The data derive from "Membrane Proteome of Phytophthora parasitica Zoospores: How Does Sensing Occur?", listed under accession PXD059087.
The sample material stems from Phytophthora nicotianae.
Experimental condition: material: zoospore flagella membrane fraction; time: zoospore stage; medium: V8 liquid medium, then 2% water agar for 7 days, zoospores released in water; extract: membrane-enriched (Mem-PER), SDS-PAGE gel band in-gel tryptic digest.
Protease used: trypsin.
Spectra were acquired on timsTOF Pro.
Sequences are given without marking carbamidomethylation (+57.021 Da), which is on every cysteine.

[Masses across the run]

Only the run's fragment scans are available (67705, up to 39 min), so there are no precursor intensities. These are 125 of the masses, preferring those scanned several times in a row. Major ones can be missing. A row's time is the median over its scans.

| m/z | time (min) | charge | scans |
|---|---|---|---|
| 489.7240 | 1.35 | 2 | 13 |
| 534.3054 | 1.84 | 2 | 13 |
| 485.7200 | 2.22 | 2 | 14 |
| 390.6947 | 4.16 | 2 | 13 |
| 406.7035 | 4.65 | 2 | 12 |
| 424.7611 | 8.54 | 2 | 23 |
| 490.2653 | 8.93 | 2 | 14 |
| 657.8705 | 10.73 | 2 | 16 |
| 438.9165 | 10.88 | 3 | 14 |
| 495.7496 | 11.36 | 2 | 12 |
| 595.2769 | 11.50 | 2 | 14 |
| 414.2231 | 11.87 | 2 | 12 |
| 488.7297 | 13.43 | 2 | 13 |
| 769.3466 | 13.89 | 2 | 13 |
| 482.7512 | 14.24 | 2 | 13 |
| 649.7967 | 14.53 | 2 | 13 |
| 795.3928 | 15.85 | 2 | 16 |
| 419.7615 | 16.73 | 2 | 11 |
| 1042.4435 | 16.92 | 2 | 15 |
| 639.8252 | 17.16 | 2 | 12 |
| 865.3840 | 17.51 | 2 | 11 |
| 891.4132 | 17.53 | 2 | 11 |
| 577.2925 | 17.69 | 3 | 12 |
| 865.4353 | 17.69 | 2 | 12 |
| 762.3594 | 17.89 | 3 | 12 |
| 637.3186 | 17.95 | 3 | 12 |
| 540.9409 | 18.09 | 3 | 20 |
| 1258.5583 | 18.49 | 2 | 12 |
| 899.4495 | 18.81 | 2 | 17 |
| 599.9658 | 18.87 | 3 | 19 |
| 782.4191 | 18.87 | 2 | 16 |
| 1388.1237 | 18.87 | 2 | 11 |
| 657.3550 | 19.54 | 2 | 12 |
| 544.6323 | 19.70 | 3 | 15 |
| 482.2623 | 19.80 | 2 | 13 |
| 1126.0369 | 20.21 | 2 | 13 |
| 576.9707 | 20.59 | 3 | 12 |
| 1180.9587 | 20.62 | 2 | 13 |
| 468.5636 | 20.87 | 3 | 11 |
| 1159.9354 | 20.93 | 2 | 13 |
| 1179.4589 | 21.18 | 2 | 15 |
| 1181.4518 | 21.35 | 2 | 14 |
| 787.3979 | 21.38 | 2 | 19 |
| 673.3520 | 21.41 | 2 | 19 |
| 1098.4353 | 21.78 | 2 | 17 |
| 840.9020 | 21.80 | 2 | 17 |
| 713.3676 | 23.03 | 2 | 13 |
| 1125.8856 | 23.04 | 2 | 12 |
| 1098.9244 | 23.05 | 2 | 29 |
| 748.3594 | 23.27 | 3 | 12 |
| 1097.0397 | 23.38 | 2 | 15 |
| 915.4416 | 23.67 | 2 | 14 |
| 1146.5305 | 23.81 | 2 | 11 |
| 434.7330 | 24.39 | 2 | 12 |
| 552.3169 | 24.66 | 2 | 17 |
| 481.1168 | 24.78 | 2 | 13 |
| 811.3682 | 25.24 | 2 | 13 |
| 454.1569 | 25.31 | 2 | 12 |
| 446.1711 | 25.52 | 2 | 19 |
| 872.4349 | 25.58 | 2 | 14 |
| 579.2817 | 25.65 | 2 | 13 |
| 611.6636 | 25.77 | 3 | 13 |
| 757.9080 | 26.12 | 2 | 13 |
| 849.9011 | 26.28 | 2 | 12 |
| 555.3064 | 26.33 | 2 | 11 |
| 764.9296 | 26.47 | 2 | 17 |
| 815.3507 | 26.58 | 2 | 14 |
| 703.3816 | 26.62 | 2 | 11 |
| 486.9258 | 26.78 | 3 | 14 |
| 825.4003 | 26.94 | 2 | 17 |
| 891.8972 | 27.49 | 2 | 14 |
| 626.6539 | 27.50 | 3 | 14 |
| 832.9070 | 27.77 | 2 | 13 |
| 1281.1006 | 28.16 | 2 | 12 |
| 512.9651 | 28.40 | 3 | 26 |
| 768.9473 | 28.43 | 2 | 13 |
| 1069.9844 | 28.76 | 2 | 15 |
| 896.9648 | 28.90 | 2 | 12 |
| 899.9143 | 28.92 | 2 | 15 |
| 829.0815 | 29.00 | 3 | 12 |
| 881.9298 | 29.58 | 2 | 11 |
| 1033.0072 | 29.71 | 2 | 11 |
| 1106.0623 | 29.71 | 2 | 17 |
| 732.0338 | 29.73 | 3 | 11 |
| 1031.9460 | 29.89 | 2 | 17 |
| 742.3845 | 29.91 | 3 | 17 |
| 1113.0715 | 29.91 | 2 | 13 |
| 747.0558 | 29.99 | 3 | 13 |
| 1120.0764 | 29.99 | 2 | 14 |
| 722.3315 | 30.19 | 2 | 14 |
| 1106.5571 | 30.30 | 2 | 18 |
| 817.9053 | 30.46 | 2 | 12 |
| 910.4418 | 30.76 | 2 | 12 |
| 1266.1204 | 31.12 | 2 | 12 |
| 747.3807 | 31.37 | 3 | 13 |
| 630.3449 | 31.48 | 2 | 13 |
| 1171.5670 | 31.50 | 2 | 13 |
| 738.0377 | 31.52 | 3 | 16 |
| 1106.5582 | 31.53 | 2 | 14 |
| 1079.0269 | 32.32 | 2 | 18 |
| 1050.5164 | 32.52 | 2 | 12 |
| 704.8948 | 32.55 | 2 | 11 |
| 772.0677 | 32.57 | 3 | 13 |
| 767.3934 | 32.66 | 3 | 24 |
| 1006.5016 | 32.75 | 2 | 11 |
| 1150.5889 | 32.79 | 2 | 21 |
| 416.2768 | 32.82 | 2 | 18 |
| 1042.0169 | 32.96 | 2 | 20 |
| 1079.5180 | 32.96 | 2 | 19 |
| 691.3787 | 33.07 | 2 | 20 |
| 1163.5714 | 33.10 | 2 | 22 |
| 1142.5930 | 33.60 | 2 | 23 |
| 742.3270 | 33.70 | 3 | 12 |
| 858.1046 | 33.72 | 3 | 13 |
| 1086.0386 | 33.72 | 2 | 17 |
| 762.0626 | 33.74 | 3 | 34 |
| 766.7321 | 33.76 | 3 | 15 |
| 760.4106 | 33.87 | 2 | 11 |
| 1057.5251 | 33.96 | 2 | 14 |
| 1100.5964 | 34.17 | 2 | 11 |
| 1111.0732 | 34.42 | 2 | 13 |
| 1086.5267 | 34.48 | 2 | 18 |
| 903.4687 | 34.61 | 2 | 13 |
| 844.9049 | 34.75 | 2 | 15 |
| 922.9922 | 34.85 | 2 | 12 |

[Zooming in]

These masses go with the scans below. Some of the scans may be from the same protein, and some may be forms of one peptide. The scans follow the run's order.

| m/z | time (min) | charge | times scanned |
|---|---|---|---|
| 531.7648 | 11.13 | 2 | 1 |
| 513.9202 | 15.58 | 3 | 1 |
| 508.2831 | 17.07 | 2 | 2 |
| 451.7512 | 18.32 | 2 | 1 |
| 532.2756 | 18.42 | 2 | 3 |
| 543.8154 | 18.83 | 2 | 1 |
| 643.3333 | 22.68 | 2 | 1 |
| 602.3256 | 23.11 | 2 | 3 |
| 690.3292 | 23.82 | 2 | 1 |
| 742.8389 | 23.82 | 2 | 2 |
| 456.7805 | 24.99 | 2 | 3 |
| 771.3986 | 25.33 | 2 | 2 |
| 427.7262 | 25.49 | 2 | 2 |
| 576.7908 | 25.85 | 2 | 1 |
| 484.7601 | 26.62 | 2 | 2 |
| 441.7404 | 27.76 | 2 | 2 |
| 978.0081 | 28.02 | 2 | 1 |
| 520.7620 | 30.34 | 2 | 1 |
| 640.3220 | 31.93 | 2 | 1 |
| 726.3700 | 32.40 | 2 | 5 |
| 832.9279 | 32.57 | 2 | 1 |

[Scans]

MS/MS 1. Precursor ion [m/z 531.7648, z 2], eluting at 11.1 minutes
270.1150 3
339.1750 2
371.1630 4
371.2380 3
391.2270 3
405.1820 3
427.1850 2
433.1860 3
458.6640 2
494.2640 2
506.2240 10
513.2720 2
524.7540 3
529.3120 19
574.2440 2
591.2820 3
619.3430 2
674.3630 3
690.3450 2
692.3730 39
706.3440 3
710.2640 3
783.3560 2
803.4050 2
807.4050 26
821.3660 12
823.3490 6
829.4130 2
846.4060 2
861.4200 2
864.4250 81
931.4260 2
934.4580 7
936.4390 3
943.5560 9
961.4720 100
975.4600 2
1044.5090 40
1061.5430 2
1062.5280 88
Likeliest peptide: TPGDYGTPVR 99%
Matched peaks: y3 371.2380, y5 529.3120, y6 692.3730, y7 807.4050, y8 864.4250, y9 961.4720, b4 371.1630, y6-H2O 674.3630, y8-H2O 846.4060, precursor 1062.5280

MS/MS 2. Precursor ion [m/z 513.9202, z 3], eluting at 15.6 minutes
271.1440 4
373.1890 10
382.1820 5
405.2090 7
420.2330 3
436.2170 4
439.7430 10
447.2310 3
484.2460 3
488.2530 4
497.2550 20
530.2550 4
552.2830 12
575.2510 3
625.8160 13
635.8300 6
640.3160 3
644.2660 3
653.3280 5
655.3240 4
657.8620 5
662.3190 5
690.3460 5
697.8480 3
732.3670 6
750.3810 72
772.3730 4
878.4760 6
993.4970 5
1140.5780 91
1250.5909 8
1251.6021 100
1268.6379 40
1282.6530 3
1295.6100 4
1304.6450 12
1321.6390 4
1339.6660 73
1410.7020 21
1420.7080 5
Likeliest peptide: EAAQFDKPTFTER 99%
Matched peaks: y3 405.2090, y4 552.2830, y5 653.3280, y6 750.3810, y7 878.4760, y7^2 439.7430, y8 993.4970, y8^2 497.2550, y9 1140.5780, y10 1268.6379, y11 1339.6660, y11^3 447.2310, y12 1410.7020, y6-H2O 732.3670, y8-H2O^2 488.2530, y10-NH3 1251.6021, y10-H2O^2 625.8160, y11-H2O 1321.6390, b6-H2O 644.2660, b7-H2O 772.3730

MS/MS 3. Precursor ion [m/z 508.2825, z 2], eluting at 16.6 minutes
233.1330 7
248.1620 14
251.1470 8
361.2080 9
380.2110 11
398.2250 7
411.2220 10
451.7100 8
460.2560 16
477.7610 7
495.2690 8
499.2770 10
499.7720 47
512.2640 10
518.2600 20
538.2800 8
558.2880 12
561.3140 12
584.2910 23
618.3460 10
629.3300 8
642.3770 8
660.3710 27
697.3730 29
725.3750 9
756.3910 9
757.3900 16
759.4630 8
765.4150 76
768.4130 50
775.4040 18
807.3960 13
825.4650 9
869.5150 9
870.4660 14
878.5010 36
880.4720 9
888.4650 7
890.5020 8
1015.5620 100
Likeliest peptide: HLFGELATK 99%
Matched peaks: y2 248.1620, y5 561.3140, y6 618.3460, y7 765.4150, y8 878.5010, b2 251.1470, b3 398.2250, b5 584.2910, b6 697.3730, b7 768.4130, b3-H2O 380.2110, precursor-H2O^2 499.2770, precursor-NH3^2 499.7720, precursor 1015.5620

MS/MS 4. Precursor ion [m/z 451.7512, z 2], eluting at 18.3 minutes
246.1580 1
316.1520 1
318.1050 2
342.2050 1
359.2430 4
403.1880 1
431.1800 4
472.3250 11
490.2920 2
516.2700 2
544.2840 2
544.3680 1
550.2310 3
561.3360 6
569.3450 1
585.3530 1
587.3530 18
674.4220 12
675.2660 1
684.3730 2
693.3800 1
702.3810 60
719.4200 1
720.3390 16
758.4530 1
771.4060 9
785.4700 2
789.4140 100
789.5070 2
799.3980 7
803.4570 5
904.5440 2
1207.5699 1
Likeliest peptide: LSDDLIAR 99%
Matched peaks: y2 246.1580, y3 359.2430, y4 472.3250, y5 587.3530, y6 702.3810, y7 789.4140, b3 316.1520, b4 431.1800, y5-H2O 569.3450, y6-H2O 684.3730, y7-H2O 771.4060, int. DLI 342.2050

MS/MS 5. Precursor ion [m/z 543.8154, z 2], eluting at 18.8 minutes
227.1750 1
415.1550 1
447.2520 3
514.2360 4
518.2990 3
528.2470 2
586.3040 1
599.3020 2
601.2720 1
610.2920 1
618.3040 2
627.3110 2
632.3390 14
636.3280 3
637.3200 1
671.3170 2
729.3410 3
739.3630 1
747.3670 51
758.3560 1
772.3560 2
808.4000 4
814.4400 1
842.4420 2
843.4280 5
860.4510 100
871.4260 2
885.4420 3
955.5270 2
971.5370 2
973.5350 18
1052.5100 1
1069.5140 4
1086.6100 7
Likeliest peptide: LLIDNANVSK 99%
Matched peaks: y5 518.2990, y6 632.3390, y7 747.3670, y8 860.4510, y9 973.5350, b2 227.1750, y8-H2O 842.4420, y8-NH3 843.4280, y9-H2O 955.5270

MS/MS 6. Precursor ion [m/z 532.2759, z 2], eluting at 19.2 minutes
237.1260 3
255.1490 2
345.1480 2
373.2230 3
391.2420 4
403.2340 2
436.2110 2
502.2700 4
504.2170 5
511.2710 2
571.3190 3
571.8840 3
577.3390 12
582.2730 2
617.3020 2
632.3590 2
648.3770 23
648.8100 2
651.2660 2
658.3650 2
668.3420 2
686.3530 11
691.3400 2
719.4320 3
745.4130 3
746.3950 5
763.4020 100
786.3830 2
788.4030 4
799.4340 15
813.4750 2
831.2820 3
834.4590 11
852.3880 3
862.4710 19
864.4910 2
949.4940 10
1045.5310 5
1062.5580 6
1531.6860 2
Likeliest peptide: GGSVDASVMLK 99%
Matched peaks: y3 391.2420, y5 577.3390, y6 648.3770, y7 763.4020, y8 862.4710, y9 949.4940

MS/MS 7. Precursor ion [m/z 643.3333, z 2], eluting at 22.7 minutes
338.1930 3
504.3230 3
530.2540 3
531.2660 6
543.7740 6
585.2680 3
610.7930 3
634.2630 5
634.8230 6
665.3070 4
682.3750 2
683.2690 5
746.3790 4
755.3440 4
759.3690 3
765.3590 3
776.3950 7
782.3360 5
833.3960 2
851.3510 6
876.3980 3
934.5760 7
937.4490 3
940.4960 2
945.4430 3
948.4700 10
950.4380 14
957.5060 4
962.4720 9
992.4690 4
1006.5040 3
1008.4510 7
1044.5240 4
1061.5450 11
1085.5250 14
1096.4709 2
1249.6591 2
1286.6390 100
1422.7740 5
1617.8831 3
Likeliest peptide: SLHDDDVPIFK 75%; else something else 25%
Matched peaks: y4 504.3230, y8 948.4700, y9 1085.5250, b6 683.2690, b7 782.3360, b9 992.4690, precursor-NH3^2 634.8230

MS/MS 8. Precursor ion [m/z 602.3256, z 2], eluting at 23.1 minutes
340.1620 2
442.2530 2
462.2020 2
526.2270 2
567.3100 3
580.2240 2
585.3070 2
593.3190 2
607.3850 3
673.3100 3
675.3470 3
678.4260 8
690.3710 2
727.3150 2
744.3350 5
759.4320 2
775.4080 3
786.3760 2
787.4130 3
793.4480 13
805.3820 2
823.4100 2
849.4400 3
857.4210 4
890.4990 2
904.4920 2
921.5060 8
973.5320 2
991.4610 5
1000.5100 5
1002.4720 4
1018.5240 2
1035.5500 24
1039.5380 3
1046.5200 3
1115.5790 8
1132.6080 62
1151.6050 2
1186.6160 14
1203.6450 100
Likeliest peptide: APNQDAFLLSK 99%
Matched peaks: y5 607.3850, y6 678.4260, y7 793.4480, y8 921.5060, y9 1035.5500, y10 1132.6080, b5 526.2270, b7 744.3350, b8 857.4210, y8-NH3 904.4920, y9-NH3 1018.5240, y10-NH3 1115.5790, b7-NH3 727.3150, b10-H2O 1039.5380, precursor-H2O^2 593.3190, precursor 1203.6450, int. PNQ 340.1620, int. QDAF 462.2020

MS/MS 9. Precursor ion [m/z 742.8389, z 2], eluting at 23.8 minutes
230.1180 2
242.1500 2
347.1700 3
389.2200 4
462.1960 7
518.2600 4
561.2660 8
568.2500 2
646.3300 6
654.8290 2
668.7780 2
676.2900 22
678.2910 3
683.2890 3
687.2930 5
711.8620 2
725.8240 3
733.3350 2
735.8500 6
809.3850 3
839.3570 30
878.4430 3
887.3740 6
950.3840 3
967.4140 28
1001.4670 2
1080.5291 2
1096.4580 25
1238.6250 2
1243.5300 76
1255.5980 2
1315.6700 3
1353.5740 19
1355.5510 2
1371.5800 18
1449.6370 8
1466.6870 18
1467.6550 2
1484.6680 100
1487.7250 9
Likeliest peptide: IQFEQYDVDGDR 99%
Matched peaks: y3 347.1700, y4 462.1960, y5 561.2660, y6 676.2900, y7 839.3570, y8 967.4140, y9 1096.4580, y10 1243.5300, y11 1371.5800, b2 242.1500, b3 389.2200, b4 518.2600, b5 646.3300, b6 809.3850, y8-NH3 950.3840, y11-H2O 1353.5740, precursor 1484.6680

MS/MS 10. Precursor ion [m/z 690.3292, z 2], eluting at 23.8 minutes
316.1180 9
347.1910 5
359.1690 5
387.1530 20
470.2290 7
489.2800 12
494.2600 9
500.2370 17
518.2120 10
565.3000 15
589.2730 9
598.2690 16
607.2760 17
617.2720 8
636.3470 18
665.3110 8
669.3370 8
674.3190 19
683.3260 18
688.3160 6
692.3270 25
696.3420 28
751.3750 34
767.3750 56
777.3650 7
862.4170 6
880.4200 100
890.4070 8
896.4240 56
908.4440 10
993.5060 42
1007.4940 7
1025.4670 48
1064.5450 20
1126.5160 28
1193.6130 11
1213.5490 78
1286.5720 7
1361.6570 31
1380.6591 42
Likeliest peptide: ADEAIEDFSVQR 99%
Matched peaks: y4 489.2800, y5 636.3470, y6 751.3750, y7 880.4200, y8 993.5060, y9 1064.5450, b3 316.1180, b4 387.1530, b5 500.2370, y7-H2O 862.4170

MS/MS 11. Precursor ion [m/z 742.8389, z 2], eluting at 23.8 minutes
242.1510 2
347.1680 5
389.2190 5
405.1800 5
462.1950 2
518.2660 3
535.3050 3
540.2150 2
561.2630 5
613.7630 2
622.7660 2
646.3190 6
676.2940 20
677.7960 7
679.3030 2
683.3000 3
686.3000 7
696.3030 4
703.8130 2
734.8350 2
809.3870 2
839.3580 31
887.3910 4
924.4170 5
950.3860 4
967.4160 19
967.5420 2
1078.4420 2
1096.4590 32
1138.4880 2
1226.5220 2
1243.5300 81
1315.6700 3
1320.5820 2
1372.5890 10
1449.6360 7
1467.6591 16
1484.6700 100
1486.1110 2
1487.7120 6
Same precursor as scan 9 and at about the same time. The peaks in common include scan 9's y3, y4, y5, y6, y7, y8, y9 and y10.
Likeliest peptide: IQFEQYDVDGDR 99%
Matched peaks: y3 347.1680, y4 462.1950, y5 561.2630, y6 676.2940, y7 839.3580, y8 967.4160, y9 1096.4590, y10 1243.5300, y11^2 686.3000, b2 242.1510, b3 389.2190, b4 518.2660, b5 646.3190, b6 809.3870, b7 924.4170, y8-NH3 950.3860, y9-H2O 1078.4420, y9-NH3^2 540.2150, y10-NH3^2 613.7630, precursor 1484.6700, int. QFE 405.1800

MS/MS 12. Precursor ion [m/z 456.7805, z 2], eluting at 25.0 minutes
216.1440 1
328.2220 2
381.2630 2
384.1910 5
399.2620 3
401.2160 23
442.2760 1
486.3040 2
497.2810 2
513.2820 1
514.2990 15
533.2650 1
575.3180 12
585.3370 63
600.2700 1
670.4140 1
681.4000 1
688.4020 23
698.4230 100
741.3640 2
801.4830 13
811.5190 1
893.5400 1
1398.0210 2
Likeliest peptide: TLLAIPER 99%
Matched peaks: y3 401.2160, y4 514.2990, y5 585.3370, y6 698.4230, b3 328.2220, b4 399.2620, y3-NH3 384.1910, y6-NH3 681.4000

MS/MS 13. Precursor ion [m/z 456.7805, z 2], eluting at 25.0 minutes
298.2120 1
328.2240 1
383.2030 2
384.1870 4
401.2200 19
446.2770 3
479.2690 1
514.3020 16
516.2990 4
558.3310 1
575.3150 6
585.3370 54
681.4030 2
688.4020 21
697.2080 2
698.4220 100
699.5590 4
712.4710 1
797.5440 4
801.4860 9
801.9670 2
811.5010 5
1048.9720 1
The same precursor as scan 12 and at about the same time. The peaks in common include scan 12's b3, y3, y4, y5 and y6.
Likeliest peptide: TLLAIPER 99%
Matched peaks: y3 401.2200, y4 514.3020, y5 585.3370, y6 698.4220, y7 811.5010, b3 328.2240, y3-H2O 383.2030, y3-NH3 384.1870, y6-NH3 681.4030, int. LLA 298.2120

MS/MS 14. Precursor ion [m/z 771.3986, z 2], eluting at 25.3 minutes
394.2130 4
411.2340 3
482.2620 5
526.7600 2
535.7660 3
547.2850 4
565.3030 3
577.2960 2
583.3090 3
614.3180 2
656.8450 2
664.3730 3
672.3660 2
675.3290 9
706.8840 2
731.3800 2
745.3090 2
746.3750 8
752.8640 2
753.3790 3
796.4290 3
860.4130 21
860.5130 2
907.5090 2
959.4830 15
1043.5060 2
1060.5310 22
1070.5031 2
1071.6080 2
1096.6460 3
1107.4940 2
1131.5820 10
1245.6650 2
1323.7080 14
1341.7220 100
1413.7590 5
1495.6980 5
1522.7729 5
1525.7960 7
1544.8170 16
Likeliest peptide: EAPLATVNAEEIER 99%
Matched peaks: y5 675.3290, y6 746.3750, y7 860.4130, y8 959.4830, y9 1060.5310, y10 1131.5820, y12 1341.7220, y13^2 706.8840, b5 482.2620, b6 583.3090, b8 796.4290, y9-NH3 1043.5060, y11-NH3^2 614.3180, y12-H2O 1323.7080, b6-H2O 565.3030, b7-H2O 664.3730

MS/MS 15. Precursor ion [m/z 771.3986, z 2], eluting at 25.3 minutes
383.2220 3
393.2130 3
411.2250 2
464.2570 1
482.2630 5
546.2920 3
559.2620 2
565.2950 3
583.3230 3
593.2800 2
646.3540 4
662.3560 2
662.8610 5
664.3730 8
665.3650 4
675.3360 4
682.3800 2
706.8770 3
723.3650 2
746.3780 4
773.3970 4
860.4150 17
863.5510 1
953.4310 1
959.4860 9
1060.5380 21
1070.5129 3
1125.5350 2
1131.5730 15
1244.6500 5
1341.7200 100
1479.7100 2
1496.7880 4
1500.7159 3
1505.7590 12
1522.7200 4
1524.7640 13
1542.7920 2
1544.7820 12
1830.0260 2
The same precursor as scan 14 and at about the same time. Recurring here: that scan's y5, y6, y7, y8, y9, y10, y12 and y13^2.
Likeliest peptide: EAPLATVNAEEIER 99%
Matched peaks: y4 546.2920, y5 675.3360, y6 746.3780, y7 860.4150, y8 959.4860, y9 1060.5380, y10 1131.5730, y11 1244.6500, y12 1341.7200, y13^2 706.8770, b4 411.2250, b5 482.2630, b7 682.3800, b11 1125.5350, y12-H2O^2 662.3560, b4-H2O 393.2130, b5-H2O 464.2570, b6-H2O 565.2950, b7-H2O 664.3730

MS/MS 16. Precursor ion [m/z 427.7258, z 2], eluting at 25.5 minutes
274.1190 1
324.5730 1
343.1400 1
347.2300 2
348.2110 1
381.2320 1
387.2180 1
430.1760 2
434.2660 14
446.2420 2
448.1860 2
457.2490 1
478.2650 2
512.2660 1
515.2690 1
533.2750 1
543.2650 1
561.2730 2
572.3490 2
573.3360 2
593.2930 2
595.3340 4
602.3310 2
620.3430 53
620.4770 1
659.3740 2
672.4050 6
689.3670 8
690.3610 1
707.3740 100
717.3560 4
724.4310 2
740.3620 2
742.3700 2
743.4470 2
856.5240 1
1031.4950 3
Likeliest peptide: FSWSSLK 85%; else something else 15%
Matched peaks: y3 347.2300, y4 434.2660, y5 620.3430, y6 707.3740, y5-H2O 602.3310, y6-H2O 689.3670, int. SW 274.1190, int. SWSS 448.1860

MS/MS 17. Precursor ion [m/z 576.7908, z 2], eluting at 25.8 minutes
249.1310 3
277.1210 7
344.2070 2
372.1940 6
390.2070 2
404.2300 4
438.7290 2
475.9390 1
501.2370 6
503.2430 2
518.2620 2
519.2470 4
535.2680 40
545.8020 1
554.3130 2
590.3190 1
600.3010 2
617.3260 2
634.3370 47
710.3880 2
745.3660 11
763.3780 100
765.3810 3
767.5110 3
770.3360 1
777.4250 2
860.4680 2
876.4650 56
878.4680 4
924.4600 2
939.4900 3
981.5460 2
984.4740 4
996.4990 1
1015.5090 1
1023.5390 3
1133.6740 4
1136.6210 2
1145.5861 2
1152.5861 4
Likeliest peptide: EFIEVMQTR 99%
Matched peaks: y3 404.2300, y4 535.2680, y5 634.3370, y6 763.3780, y7 876.4650, y7^2 438.7290, y8 1023.5390, b2 277.1210, b3 390.2070, b4 519.2470, y6-H2O 745.3660, b3-H2O 372.1940, b4-H2O 501.2370, b5-H2O 600.3010

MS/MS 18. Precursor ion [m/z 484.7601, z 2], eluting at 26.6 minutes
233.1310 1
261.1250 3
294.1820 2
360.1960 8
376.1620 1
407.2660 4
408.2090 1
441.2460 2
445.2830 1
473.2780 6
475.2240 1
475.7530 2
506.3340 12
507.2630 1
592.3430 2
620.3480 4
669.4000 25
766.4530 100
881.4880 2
Likeliest peptide: SDPYVIFK 99%
Matched peaks: y2 294.1820, y3 407.2660, y4 506.3340, y5 669.4000, y6 766.4530, y7 881.4880, y7^2 441.2460, precursor-H2O^2 475.7530, int. PY-CO 233.1310, int. PY 261.1250, int. PYV 360.1960, int. PYVI 473.2780, int. DPYV 475.2240, int. PYVIF 620.3480

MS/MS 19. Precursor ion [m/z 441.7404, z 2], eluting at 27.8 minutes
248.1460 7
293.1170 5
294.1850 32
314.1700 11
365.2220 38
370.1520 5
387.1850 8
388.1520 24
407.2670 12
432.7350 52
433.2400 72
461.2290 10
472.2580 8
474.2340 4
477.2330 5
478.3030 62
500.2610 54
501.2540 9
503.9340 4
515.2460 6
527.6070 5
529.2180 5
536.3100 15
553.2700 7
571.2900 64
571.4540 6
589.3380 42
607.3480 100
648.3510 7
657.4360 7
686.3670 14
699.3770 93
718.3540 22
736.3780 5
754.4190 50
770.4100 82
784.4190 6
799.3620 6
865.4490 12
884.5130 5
Likeliest peptide: QFELAFK 98%
Matched peaks: y2 294.1850, y3 365.2220, y4 478.3030, y5 607.3480, y6 754.4190, b6 736.3780, y5-H2O 589.3380, b3-NH3 388.1520, b4-H2O 500.2610, b5-H2O 571.2900, b6-H2O 718.3540, a2 248.1460, precursor-H2O^2 432.7350

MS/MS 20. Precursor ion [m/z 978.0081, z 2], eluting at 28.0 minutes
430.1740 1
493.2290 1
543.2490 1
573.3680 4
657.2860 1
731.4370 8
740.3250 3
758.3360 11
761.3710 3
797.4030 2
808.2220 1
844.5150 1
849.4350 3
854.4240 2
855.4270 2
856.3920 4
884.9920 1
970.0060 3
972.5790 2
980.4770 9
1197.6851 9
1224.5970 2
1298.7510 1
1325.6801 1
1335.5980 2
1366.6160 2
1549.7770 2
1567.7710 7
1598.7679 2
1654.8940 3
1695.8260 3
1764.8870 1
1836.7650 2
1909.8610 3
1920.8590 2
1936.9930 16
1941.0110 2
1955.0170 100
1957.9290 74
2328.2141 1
Likeliest peptide: IQDADNTPQQIGTLEAIK 90%
Matched peaks: y5 573.3680, y7 731.4370, y8 844.5150, y9 972.5790, y11 1197.6851, y12 1298.7510, b5 543.2490, b6 657.2860, b7 758.3360, b11 1224.5970, b16 1695.8260, b7-H2O 740.3250, precursor 1955.0170

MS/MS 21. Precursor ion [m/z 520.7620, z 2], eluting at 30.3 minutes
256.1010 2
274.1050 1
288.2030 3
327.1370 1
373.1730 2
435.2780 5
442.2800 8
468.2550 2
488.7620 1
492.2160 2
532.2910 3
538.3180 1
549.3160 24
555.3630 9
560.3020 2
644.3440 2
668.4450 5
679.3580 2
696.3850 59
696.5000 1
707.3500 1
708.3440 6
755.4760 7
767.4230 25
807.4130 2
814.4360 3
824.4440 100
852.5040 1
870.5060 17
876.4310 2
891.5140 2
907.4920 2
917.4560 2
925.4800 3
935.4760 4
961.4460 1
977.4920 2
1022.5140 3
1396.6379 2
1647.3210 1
Likeliest peptide: DTGAFNFIR 99%
Matched peaks: y2 288.2030, y3 435.2780, y4 549.3160, y5 696.3850, y6 767.4230, y7 824.4440, y8 925.4800, b3 274.1050, b5 492.2160, y4-NH3 532.2910, y5-NH3 679.3580, y7-NH3 807.4130, y8-H2O 907.4920
Another precursor seems to contribute: AVDSLIPIGR (2+, m/z 520.81): b4 373.1730, y4 442.2800, y5 555.3630, y6 668.4450, y7 755.4760, y8 870.5060

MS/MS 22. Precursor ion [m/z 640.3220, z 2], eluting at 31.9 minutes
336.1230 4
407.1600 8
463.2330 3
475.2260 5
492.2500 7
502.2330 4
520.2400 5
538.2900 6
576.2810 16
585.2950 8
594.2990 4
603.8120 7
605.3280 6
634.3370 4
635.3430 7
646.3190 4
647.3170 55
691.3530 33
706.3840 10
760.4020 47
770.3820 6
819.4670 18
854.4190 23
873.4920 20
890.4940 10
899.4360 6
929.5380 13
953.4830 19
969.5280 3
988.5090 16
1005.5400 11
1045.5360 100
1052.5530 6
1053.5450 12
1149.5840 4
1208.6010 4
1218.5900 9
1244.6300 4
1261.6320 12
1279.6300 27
Likeliest peptide: AYGDLLANWEK 99%
Matched peaks: y4 576.2810, y5 647.3170, y6 760.4020, y7 873.4920, y8 988.5090, y9 1045.5360, y10 1208.6010, b4 407.1600, b5 520.2400, b5-H2O 502.2330, a5 492.2500, precursor 1279.6300, int. YGD 336.1230

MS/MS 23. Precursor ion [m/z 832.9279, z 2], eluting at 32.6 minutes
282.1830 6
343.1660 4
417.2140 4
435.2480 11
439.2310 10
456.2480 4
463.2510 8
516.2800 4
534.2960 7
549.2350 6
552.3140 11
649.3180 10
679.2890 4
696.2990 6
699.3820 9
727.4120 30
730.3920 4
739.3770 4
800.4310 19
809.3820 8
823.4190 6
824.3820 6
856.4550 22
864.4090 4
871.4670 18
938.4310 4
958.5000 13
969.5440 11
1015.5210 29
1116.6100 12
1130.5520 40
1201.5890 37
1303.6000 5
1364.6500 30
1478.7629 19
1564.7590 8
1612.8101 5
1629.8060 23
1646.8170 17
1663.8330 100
Likeliest peptide: VSLYADGSATFLTYR picked at isotope +1 90%
Matched peaks: y3 439.2310, y4 552.3140, y5 699.3820, y6 800.4310, y7 871.4670, y8 958.5000, y9 1015.5210, y10 1130.5520, y11 1201.5890, y12 1364.6500, y13^2 739.3770, y14 1564.7590, b4 463.2510, b5 534.2960, b6 649.3180, b9 864.4090, b3-H2O 282.1830, b5-H2O 516.2800, precursor-H2O^2 823.4190, precursor 1663.8330

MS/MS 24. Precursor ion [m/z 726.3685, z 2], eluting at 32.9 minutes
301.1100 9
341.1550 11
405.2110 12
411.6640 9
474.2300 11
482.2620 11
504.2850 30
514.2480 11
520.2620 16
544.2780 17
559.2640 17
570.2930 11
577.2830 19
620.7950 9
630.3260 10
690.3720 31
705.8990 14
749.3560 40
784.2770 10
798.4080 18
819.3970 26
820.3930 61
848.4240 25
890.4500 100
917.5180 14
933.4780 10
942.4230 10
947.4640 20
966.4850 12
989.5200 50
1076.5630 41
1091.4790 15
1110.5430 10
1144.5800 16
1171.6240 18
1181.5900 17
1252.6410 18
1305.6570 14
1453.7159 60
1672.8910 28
Likeliest peptide: FDLSVAEIEAETK 99%
Matched peaks: y5 577.2830, y6 690.3720, y7 819.3970, y8 890.4500, y9 989.5200, y10 1076.5630, y5-H2O 559.2640, y11-H2O 1171.6240, b5-H2O 544.2780
Another precursor seems to contribute: VVAAYVVDDLMQK (2+, m/z 725.90): b5 504.2850, y6 749.3560, y7 848.4240, y10 1181.5900

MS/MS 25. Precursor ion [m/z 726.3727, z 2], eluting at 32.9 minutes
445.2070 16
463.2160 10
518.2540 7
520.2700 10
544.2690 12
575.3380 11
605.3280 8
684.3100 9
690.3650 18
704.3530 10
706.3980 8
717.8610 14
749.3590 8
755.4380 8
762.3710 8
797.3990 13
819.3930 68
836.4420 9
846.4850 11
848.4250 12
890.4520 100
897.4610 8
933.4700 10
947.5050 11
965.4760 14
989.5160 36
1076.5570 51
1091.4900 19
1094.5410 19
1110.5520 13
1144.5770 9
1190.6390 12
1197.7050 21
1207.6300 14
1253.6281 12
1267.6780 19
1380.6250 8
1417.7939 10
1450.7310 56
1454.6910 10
Same precursor as scan 24 and at about the same time. Recurring here: that scan's y6, y8, y9 and y10.
Likeliest peptide: FDLSVAEIEAETK 90%
Matched peaks: y6 690.3650, y8 890.4520, y9 989.5160, y10 1076.5570, b4 463.2160, b7 762.3710, b4-H2O 445.2070, b5-H2O 544.2690, precursor-NH3^2 717.8610

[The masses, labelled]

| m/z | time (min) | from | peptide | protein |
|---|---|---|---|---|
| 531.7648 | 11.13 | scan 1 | TPGDYGTPVR | Uncharacterized protein (W2GHA1) |
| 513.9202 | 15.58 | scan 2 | EAAQFDKPTFTER | EF-hand domain-containing protein (W2L8H9) |
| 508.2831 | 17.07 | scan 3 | HLFGELATK | EF-hand domain-containing protein (W2L8H9) |
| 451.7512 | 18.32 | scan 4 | LSDDLIAR | Peptidase M3 family (A0A0W8C5S6) |
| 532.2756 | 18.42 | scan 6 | GGSVDASVMLK | Peptidase M3 family (A0A0W8C5S6) |
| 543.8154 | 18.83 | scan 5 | LLIDNANVSK | EF-hand domain-containing protein (W2L8H9) |
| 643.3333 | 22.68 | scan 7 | SLHDDDVPIFK (uncertain) | EF-hand domain-containing protein (W2L8H9), if the peptide is right |
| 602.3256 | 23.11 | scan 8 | APNQDAFLLSK | Peptidase M3 family (A0A0W8C5S6) |
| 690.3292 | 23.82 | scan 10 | ADEAIEDFSVQR | Peptidase M3 family (A0A0W8C5S6) |
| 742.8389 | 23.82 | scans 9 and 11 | IQFEQYDVDGDR | EF-hand domain-containing protein (W2L8H9) |
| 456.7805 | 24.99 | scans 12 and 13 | TLLAIPER | EF-hand domain-containing protein (W2L8H9) |
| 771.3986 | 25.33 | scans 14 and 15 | EAPLATVNAEEIER | AAA+ ATPase domain-containing protein (W2IIW4) |
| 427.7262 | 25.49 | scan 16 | FSWSSLK | Uncharacterized protein (W2GHA1) |
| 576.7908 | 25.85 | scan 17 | EFIEVMQTR | EF-hand domain-containing protein (W2L8H9) |
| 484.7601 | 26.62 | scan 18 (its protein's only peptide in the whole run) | SDPYVIFK | C2 domain-containing protein (A0A0W8DPQ0) (rests on one peptide) |
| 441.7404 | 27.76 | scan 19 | QFELAFK | EF-hand domain-containing protein (W2L8H9) |
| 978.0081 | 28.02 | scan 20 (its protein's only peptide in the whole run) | IQDADNTPQQIGTLEAIK | Spindle assembly abnormal protein 6 (A0A0W8CJ01) (rests on one peptide) |
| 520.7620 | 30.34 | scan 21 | DTGAFNFIR | EF-hand domain-containing protein (W2L8H9) |
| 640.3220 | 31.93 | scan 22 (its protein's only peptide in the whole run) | AYGDLLANWEK | Ubiquitin carboxyl-terminal hydrolase 3 (A0A0W8DZJ2) (rests on one peptide) |
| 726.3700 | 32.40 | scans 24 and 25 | FDLSVAEIEAETK | Peptidase M3 family (A0A0W8C5S6) |
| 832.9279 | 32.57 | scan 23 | VSLYADGSATFLTYR picked at isotope +1 | Ig-like domain-containing protein (W2M611) |

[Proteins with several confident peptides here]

- Scans 1 and 16: 2 peptides of Uncharacterized protein (L914_12042, W2GHA1). These scans cover residues 128-144 of its 292 residues.
- Scans 2, 3, 5, 9, 11, 12, 13, 17, 19 and 21: 8 peptides of EF-hand domain-containing protein (L914_08251, W2L8H9). These scans cover residues 36-48, 132-141, 212-226, 271-279, 300-311, 425-433 and 443-451 of its 461 residues. Scan 7 may belong here too.
- Scans 4, 6, 8, 10, 24 and 25: 5 peptides of Peptidase M3 family (AM587_10010996, A0A0W8C5S6). These scans cover residues 46-58, 121-132, 554-561, 672-682 and 688-698 of its 706 residues.